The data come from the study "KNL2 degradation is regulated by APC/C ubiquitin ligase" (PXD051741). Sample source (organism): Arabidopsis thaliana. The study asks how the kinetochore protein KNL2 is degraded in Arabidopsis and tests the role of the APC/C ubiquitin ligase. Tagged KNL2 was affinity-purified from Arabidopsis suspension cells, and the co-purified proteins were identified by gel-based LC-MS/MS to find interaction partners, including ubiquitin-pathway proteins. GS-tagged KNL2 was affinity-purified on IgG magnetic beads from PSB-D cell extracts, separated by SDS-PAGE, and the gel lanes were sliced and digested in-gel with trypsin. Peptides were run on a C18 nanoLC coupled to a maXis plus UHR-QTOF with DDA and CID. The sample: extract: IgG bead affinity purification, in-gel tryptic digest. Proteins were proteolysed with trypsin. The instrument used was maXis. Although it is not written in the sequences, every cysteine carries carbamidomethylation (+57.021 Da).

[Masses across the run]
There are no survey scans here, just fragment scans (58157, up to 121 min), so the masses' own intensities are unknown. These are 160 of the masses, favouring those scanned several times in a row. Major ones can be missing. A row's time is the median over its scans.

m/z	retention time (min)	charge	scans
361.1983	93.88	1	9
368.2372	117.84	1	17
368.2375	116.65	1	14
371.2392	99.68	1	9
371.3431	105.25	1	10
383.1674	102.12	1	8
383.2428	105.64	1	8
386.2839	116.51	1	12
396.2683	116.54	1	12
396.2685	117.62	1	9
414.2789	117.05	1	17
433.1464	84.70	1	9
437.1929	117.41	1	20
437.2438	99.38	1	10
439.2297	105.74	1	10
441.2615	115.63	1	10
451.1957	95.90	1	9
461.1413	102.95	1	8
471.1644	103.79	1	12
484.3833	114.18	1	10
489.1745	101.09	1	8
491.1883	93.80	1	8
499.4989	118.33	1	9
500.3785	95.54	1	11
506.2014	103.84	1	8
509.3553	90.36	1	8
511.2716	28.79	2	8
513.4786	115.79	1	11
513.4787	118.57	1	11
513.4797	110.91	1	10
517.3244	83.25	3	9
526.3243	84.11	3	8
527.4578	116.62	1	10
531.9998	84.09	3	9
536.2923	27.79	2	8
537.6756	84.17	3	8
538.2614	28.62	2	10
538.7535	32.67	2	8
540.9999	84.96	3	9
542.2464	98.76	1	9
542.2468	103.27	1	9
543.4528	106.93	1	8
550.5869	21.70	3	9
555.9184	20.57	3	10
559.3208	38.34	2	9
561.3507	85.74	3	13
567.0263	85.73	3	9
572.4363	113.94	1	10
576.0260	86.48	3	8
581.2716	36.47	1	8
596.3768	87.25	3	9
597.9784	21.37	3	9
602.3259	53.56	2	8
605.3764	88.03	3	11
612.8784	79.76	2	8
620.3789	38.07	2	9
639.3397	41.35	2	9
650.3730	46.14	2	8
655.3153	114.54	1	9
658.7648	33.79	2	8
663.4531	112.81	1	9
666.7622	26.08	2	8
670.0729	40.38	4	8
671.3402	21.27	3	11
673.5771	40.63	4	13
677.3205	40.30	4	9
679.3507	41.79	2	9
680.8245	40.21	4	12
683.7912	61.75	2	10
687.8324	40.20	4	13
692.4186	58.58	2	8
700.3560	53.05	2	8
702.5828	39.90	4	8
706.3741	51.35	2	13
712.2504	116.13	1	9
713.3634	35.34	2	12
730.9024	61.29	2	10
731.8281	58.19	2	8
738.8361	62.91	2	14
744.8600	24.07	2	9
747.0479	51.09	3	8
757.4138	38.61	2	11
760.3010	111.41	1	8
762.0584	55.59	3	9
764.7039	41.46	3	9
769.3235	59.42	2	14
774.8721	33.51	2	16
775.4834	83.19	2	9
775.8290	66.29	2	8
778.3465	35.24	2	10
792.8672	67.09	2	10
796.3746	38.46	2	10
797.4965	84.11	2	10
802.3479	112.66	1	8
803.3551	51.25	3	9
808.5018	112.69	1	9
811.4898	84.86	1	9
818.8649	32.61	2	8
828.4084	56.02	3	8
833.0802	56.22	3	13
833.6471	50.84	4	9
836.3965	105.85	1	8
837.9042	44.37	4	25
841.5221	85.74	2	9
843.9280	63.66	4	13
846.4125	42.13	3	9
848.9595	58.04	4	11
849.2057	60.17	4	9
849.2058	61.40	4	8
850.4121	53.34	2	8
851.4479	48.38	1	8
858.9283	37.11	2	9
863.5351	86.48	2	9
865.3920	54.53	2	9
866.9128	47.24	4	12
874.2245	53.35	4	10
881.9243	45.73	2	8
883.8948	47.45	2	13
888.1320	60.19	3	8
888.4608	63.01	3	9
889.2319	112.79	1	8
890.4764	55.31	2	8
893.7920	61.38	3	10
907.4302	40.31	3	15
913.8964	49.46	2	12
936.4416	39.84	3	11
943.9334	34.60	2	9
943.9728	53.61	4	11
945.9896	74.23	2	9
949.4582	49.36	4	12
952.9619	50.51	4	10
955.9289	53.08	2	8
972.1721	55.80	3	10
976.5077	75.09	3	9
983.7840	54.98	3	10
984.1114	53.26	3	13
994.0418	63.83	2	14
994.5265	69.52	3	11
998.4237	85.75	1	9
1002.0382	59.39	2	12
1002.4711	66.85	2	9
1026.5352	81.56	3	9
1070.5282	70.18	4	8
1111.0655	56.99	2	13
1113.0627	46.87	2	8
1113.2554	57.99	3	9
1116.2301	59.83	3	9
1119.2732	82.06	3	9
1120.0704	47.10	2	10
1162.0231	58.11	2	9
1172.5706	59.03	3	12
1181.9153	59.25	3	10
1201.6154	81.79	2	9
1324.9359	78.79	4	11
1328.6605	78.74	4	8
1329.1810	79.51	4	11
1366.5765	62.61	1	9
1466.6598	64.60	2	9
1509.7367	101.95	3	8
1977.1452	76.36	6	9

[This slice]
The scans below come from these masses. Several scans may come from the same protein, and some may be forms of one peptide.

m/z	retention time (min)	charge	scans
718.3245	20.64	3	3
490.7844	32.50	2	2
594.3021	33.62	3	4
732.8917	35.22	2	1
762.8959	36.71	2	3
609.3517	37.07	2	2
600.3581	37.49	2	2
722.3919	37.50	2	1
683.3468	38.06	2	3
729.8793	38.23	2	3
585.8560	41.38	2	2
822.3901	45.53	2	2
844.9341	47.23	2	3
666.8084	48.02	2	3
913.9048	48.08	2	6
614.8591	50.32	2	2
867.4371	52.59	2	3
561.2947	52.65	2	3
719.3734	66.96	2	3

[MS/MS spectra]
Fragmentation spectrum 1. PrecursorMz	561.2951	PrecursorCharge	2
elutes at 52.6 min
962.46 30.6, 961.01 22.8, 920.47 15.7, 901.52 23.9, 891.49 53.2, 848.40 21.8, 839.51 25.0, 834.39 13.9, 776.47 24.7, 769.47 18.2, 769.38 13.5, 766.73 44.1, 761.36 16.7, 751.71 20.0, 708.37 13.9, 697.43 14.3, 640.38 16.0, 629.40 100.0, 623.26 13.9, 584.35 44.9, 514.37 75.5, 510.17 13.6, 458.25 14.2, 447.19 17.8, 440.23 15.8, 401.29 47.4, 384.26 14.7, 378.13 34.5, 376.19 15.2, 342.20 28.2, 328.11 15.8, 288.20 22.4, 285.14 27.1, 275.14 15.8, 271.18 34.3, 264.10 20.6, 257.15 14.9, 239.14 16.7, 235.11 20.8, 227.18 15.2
Matched peaks: {"y2": 288.20, "y3": 401.29, "y4": 514.37, "y5": 629.40, "y6": 776.47, "y7": 891.49, "b7": 834.39, "y2-NH3": 271.18, "y3-NH3": 384.26, "b3-H2O": 328.11, "int DLL": 342.20, "int FDL": 376.19, "int DFD": 378.13}
Peptide: ETDFDLLIR 99%

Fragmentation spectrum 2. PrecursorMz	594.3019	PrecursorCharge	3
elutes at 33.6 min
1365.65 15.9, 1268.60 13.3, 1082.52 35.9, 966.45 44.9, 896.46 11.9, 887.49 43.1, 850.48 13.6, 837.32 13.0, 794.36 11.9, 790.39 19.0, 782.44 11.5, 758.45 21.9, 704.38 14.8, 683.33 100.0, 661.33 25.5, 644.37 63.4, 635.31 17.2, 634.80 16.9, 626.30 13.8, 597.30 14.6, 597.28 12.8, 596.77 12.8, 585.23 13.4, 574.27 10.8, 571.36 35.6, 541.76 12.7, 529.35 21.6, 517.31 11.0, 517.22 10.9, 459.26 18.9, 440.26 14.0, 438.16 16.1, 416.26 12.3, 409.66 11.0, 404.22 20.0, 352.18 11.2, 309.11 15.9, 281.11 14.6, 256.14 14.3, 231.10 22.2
Matched peaks: {"y4": 529.35, "y5": 644.37, "y7": 896.46, "y9": 1082.52, "y9²⁺": 541.76, "y10": 1268.60, "y10²⁺": 634.80, "b4": 416.26, "b12": 1365.65, "b12²⁺": 683.33, "int PWGED": 585.23, "y10²⁺+i": 635.31}
Peptide: SLSKPWGEDHDLQLR 99%

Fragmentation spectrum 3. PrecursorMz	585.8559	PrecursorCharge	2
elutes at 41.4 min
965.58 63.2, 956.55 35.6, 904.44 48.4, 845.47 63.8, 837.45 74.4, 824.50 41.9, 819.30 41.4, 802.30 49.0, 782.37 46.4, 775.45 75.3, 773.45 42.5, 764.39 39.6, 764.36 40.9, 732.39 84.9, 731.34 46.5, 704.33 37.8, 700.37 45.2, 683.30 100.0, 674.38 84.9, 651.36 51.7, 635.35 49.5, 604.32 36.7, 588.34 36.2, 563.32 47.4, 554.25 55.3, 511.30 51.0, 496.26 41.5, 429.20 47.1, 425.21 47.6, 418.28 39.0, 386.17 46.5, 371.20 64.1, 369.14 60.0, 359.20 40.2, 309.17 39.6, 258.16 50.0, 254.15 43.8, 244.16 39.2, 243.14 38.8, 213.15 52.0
Matched peaks: {"y5": 604.32, "y6": 732.39, "y7": 845.47, "b7": 824.50}
Peptide: VLLIQEQLSK 90%
Likely co-fragmented peptide: KRPELISFVEESYR (3+), giving y3 425.21, b4 511.30, y4 554.25, y5 683.30, y6 782.37

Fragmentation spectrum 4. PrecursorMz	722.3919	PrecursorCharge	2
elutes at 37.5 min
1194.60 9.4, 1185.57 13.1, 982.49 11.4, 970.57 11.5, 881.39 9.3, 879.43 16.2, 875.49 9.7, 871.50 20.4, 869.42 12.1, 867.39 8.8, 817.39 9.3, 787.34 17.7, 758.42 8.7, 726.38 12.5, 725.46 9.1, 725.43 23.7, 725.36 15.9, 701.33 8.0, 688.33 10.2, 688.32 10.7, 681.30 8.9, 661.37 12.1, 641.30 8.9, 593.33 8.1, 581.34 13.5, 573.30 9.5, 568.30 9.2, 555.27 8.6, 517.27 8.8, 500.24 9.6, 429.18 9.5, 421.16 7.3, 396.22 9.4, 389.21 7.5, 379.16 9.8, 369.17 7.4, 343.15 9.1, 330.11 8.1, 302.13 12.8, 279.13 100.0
Matched peaks: {"y3": 389.21, "y4": 517.27, "y6": 758.42, "y7": 871.50, "y8": 970.57, "b3": 302.13, "b6": 573.30, "y4-NH3": 500.24, "b6-H2O": 555.27}
Peptide: SVDATVLQLQNQK 99%

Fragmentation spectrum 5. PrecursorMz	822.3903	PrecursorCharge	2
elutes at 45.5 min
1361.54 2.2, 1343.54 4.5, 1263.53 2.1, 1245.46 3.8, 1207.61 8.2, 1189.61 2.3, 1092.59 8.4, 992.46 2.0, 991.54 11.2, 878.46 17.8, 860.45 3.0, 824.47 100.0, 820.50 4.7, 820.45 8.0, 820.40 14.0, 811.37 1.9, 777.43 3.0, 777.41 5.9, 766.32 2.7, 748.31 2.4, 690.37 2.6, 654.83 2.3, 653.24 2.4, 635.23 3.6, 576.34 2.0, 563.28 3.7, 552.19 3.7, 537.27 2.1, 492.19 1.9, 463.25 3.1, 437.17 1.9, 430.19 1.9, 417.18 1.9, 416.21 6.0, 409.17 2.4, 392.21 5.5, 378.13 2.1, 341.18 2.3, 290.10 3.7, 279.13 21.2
Matched peaks: {"y4": 392.21, "y5": 463.25, "y6": 576.34, "y7": 690.37, "y8": 777.41, "y9": 878.46, "y10": 991.54, "y11": 1092.59, "y12": 1207.61, "b3": 290.10, "b4": 437.17, "b5": 552.19, "b6": 653.24, "b7": 766.32, "y9-H2O": 860.45, "y12-H2O": 1189.61, "b6-H2O": 635.23, "b7-H2O": 748.31, "a4": 409.17, "int DFD": 378.13, "int LTSN": 416.21}
Peptide: SSDFDTLTSNIASASK 99%

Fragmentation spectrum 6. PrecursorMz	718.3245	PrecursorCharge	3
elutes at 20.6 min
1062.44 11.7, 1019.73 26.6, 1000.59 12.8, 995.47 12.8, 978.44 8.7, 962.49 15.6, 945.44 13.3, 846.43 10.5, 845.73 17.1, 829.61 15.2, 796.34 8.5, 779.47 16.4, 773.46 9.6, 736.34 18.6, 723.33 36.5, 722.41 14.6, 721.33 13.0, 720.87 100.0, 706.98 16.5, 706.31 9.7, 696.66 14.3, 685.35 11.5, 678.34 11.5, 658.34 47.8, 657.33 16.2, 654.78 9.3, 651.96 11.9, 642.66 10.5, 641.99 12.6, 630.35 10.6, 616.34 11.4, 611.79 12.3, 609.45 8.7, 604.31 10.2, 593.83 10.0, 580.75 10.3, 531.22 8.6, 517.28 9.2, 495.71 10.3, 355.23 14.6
Matched peaks: {"y4": 517.28, "y5": 630.35, "y7": 846.43, "y17³⁺": 651.96, "b9²⁺": 495.71, "b10²⁺": 531.22, "b11²⁺": 580.75}
Peptide: AQHESQHGDAVM(+15.99)ESIVNER 90%

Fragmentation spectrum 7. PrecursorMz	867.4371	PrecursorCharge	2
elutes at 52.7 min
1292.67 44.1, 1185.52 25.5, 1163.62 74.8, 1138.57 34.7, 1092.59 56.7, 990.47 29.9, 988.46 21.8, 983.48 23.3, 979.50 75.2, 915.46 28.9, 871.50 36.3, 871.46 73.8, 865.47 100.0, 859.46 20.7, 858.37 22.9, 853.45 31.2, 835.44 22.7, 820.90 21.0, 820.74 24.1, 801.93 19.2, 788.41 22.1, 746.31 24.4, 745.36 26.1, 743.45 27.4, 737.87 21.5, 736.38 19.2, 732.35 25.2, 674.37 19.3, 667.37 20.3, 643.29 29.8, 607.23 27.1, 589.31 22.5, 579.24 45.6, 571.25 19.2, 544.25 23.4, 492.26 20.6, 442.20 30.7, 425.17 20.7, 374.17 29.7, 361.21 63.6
Matched peaks: {"y3": 361.21, "y5": 589.31, "y7": 865.47, "y8": 979.50, "y9": 1092.59, "y10": 1163.62, "y11": 1292.67, "b5": 442.20, "b6": 571.25}
Peptide: AGANQEALNYLDIVDK 90%

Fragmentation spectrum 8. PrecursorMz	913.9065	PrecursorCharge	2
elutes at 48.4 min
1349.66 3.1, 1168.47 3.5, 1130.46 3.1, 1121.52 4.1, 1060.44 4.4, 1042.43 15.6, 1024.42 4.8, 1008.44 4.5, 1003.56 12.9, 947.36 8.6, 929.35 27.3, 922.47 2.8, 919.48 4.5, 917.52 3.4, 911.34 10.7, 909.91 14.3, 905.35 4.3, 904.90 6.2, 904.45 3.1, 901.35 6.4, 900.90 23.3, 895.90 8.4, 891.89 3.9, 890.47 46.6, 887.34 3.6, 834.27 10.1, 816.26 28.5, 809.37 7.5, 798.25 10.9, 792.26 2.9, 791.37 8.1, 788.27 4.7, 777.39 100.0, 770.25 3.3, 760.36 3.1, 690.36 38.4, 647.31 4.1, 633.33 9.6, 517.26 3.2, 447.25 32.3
Matched peaks: {"y9": 1008.44, "y10": 1121.52, "p-NH3²⁺": 904.90}
Peptide: M(+15.99)VEDTLITGSDDWTAR with an M+1 precursor 55%

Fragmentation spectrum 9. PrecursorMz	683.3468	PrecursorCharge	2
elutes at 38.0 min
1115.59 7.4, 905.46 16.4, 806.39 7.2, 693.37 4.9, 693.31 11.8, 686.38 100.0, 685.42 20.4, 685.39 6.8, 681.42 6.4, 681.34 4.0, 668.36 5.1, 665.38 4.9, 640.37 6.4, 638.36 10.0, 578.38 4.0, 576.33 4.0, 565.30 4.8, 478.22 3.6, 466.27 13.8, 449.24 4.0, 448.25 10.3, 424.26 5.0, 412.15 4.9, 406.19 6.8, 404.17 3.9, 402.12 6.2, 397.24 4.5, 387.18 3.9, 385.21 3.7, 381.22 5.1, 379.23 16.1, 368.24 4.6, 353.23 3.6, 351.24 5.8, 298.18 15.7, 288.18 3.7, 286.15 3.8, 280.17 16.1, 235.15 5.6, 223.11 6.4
Matched peaks: {"y4": 406.19, "y7": 693.31, "y8": 806.39, "y9": 905.46, "y11": 1115.59, "a2": 223.11}
Peptide: SYPIVLTEGDGSK 90%

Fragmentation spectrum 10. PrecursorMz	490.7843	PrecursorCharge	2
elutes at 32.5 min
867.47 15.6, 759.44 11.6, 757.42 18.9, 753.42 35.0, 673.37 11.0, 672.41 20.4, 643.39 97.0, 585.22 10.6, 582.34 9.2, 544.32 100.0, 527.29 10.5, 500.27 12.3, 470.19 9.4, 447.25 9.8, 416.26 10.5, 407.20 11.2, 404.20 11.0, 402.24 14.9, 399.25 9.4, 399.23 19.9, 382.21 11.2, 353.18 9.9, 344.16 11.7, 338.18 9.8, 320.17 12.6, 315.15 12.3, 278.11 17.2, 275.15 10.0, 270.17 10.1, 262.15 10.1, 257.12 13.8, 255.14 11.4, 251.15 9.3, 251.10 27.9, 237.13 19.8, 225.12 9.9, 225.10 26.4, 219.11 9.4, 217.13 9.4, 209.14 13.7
Matched peaks: {"y3": 416.26, "y4": 544.32, "y5": 643.39, "y7": 867.47, "b3": 338.18, "y3-NH3": 399.23, "y4-NH3": 527.29, "y6-NH3²⁺": 382.21, "b3-H2O": 320.17, "int HV-CO": 209.14, "int HV": 237.13, "int QQ": 257.12}
Peptide: LSHVQQLR 98%

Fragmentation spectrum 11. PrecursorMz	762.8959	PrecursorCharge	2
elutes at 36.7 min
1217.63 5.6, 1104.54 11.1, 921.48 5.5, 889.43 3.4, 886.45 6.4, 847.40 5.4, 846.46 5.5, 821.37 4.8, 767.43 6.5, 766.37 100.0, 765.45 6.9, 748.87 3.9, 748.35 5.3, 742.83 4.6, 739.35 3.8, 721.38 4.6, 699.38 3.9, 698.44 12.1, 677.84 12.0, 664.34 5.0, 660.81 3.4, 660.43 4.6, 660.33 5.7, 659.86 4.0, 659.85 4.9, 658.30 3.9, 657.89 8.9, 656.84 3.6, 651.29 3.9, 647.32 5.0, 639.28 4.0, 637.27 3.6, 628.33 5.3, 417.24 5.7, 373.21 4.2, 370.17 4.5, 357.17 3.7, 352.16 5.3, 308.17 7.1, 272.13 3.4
Matched peaks: {"y7": 846.46, "y9": 1104.54, "y10": 1217.63, "y11²⁺": 677.84, "b3": 308.17, "b8": 921.48}
Peptide: GIHIEEEITQVEK 90%

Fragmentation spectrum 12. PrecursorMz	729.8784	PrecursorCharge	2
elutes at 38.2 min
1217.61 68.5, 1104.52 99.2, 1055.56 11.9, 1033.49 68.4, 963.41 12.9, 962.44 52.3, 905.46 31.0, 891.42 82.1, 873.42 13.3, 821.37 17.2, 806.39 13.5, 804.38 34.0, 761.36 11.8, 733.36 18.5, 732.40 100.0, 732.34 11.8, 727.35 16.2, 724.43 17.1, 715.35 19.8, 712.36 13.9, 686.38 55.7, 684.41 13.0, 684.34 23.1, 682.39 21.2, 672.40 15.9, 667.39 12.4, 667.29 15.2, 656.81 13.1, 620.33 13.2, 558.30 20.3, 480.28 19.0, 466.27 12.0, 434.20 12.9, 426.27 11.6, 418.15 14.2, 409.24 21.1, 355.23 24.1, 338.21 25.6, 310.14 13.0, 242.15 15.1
Matched peaks: {"y4": 434.20, "y8": 804.38, "y9": 891.42, "y10": 962.44, "y11": 1033.49, "y12": 1104.52, "y13": 1217.61, "b2": 242.15, "b3": 355.23, "b4": 426.27, "b3-NH3": 338.21, "b4-NH3": 409.24, "b5-NH3": 480.28}
Peptide: QILAAASGALESN(+0.98)GR 90%

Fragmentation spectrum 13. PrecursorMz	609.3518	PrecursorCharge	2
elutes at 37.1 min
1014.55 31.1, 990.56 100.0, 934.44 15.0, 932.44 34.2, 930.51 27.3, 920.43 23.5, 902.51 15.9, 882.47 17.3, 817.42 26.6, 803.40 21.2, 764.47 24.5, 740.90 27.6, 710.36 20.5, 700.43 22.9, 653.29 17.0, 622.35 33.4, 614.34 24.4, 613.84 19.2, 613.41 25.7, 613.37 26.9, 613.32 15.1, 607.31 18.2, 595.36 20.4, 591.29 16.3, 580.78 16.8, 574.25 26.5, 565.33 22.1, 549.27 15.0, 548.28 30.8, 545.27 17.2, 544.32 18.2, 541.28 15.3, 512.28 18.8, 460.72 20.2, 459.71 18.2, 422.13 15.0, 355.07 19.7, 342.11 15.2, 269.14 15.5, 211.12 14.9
Matched peaks: {"y6": 764.47, "y8": 990.56, "b7": 817.42, "b8": 930.51, "y9-NH3²⁺": 565.33, "b2-NH3": 211.12, "a8": 902.51}
Peptide: ARPELYSILR 90%

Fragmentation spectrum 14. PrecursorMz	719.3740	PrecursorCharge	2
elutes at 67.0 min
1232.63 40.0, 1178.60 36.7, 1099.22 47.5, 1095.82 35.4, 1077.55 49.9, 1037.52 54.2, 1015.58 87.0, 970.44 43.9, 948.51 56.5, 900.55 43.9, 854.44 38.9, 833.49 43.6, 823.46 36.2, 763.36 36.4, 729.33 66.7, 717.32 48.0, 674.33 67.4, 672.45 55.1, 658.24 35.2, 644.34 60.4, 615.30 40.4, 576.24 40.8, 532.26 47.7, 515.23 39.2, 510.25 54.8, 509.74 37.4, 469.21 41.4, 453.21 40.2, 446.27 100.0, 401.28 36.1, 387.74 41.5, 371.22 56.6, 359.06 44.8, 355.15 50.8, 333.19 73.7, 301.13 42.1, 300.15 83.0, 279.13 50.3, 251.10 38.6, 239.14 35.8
Matched peaks: {"y2": 333.19, "y3": 446.27, "y5": 672.45, "y7": 900.55, "y8": 1015.58}
Peptide: AFGM(+15.99)DDILLLWK 90%

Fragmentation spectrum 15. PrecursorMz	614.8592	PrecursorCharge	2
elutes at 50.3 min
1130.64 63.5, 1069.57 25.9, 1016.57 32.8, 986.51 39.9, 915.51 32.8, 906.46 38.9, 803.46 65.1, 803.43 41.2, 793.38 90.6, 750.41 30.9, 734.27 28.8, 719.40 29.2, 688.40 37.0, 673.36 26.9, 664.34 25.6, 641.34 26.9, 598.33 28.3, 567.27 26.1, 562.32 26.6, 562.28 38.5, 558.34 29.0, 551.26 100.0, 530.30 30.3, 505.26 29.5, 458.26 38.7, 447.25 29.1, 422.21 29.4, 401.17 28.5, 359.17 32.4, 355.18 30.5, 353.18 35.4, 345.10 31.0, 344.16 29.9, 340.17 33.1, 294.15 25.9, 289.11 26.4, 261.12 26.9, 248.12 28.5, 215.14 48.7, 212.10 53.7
Matched peaks: {"y8": 915.51, "y8²⁺": 458.26, "y9": 1016.57}
Peptide: VLTLDQIEGLK 60%

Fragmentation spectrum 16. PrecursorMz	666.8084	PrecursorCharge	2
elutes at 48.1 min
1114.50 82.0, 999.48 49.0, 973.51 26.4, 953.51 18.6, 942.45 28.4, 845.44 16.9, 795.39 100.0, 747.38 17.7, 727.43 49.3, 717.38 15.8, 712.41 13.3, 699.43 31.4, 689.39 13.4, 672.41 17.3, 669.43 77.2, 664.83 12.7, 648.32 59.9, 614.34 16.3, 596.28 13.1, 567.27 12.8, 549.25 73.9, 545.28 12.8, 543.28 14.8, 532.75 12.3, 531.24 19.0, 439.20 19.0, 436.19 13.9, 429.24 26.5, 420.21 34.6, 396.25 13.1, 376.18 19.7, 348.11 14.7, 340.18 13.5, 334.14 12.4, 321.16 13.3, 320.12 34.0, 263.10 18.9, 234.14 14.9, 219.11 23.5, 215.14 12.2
Matched peaks: {"y2": 234.14, "y4": 420.21, "y5": 549.25, "y6": 648.32, "y7": 795.39, "y8": 942.45, "y9": 999.48, "y10": 1114.50, "b2": 219.11, "b3": 334.14, "y5-H2O": 531.24, "int FD": 263.10, "int FDG": 320.12}
Peptide: AFDGFFVEGESK 99%

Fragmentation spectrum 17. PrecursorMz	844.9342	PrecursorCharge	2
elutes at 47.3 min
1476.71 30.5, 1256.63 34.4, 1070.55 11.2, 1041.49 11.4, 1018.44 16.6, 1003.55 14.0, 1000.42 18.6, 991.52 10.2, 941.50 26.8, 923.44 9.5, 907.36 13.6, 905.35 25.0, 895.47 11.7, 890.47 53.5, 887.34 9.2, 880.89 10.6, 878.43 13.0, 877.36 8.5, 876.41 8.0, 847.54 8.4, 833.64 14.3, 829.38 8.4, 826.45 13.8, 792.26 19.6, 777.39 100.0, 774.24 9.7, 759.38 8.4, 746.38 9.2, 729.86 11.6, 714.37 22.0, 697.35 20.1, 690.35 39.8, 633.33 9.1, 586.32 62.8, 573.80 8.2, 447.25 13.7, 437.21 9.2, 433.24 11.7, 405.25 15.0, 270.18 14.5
Matched peaks: {"y5": 586.32, "y6": 714.37, "y8": 941.50, "y9": 1070.55, "y10": 1256.63, "y12": 1476.71, "b3": 270.18, "b4": 433.24, "y6-NH3": 697.35, "y12-H2O²⁺": 729.86, "a4": 405.25}
Peptide: VIGYWENIQPENVK 99%

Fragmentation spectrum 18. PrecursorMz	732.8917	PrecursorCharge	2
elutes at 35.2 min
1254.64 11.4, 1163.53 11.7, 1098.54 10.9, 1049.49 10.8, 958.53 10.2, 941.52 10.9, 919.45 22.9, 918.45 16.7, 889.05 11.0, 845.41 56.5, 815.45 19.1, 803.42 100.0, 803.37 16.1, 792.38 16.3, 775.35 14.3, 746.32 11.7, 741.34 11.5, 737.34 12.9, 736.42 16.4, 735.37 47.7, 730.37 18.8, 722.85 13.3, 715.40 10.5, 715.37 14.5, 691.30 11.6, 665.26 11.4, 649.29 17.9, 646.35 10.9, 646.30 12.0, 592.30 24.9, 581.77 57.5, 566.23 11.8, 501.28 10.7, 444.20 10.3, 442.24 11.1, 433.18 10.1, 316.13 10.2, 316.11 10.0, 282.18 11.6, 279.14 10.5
Matched peaks: {"y6": 649.29, "y8": 845.41, "y11²⁺": 592.30, "y12": 1254.64, "b3": 282.18}
Peptide: LPAPLQPVESSGNR 90%

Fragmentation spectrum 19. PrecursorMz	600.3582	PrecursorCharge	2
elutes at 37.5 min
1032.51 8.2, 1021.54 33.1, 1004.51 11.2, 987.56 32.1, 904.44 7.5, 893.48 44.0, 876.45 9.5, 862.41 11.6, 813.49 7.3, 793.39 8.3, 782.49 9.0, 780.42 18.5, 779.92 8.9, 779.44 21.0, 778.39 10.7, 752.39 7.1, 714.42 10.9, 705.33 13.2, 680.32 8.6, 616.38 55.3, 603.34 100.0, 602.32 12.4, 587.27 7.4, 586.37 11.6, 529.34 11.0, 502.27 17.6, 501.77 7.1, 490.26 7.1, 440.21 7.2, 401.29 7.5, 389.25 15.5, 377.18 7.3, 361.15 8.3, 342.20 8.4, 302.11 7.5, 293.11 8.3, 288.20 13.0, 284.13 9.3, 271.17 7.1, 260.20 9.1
Matched peaks: {"y2": 288.20, "y3": 401.29, "y5": 586.37, "y6": 714.42, "y7": 813.49, "y9": 987.56, "y2-NH3": 271.17}
Peptide: LVSSVQNAILR 90%

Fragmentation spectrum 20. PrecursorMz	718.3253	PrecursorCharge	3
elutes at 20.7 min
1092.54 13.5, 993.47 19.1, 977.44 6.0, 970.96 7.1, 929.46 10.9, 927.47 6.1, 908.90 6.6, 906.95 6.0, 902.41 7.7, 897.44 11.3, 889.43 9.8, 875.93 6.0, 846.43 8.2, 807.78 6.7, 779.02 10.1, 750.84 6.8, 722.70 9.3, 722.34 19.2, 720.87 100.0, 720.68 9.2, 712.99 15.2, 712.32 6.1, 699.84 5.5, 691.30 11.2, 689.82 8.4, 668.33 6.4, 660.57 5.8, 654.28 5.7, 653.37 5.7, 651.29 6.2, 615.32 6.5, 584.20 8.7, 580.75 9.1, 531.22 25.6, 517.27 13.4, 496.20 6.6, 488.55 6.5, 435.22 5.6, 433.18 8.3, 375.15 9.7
Same precursor as scan 6 and at about the same time. Shared peaks include that scan's b10²⁺, b11²⁺, y4 and y7.
Matched peaks: {"y4": 517.27, "y7": 846.43, "y8": 993.47, "y9": 1092.54, "y16²⁺": 908.90, "y17²⁺": 977.44, "b10²⁺": 531.22, "b11²⁺": 580.75, "b12²⁺": 654.28, "y8-CH4SO": 929.46, "p-H2O³⁺": 712.32, "int DAVM(+15.99)": 433.18}
Peptide: AQHESQHGDAVM(+15.99)ESIVNER 90%

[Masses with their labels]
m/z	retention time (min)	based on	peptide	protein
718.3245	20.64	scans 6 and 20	AQHESQHGDAVM(+15.99)ESIVNER	Metal ion-binding protein (F4IX22)
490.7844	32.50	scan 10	LSHVQQLR	SCD1
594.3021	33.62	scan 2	SLSKPWGEDHDLQLR	SCD1
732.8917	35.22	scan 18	LPAPLQPVESSGNR	NFXL1
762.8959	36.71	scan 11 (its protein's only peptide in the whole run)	GIHIEEEITQVEK	MSH1 (rests on one peptide)
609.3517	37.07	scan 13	ARPELYSILR	Metal ion-binding protein (F4IX22)
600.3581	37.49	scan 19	LVSSVQNAILR	Emb1703 (A0A178VIL5)
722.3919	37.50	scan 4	SVDATVLQLQNQK	E3 ubiquitin protein ligase (A0A7G2E4S3)
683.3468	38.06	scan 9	SYPIVLTEGDGSK	SCD1
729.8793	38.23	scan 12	QILAAASGALESN(+0.98)GR	SCD1
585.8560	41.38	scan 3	VLLIQEQLSK	NRPC2
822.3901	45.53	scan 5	SSDFDTLTSNIASASK	Metal ion-binding protein (F4IX22)
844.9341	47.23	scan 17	VIGYWENIQPENVK	Metal ion-binding protein (F4IX22)
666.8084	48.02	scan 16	AFDGFFVEGESK	Metal ion-binding protein (F4IX22)
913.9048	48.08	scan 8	M(+15.99)VEDTLITGSDDWTAR with an M+1 precursor (uncertain)	SCD1, if the peptide is right
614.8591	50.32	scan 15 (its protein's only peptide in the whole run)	VLTLDQIEGLK (uncertain)	At2g20050/At2g20040, if the peptide is right (rests on one peptide)
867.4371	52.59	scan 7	AGANQEALNYLDIVDK	E3 ubiquitin protein ligase (A0A7G2E4S3)
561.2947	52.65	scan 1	ETDFDLLIR	Metal ion-binding protein (F4IX22)
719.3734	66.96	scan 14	AFGM(+15.99)DDILLLWK	Metal ion-binding protein (F4IX22)

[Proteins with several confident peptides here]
- Scans 1, 5, 6, 13, 14, 16, 17 and 20: 7 peptides of Metal ion-binding protein (At3g62010, F4IX22). These scans cover residues 202-210, 386-395, 623-638, 719-730, 807-818, 854-872 and 1024-1037 of its 1254 residues.
- Scans 2, 9, 10 and 12: 4 peptides of DENN domain and WD repeat-containing protein SCD1 (SCD1, Q8RXA7). These scans cover residues 83-95, 356-370, 502-516 and 743-750 of its 1187 residues. Scan 8 may belong here too.
- Scans 4 and 7: 2 peptides of E3 ubiquitin protein ligase (AT9943_LOCUS3973, A0A7G2E4S3). These scans cover residues 38-50 and 104-119 of its 921 residues.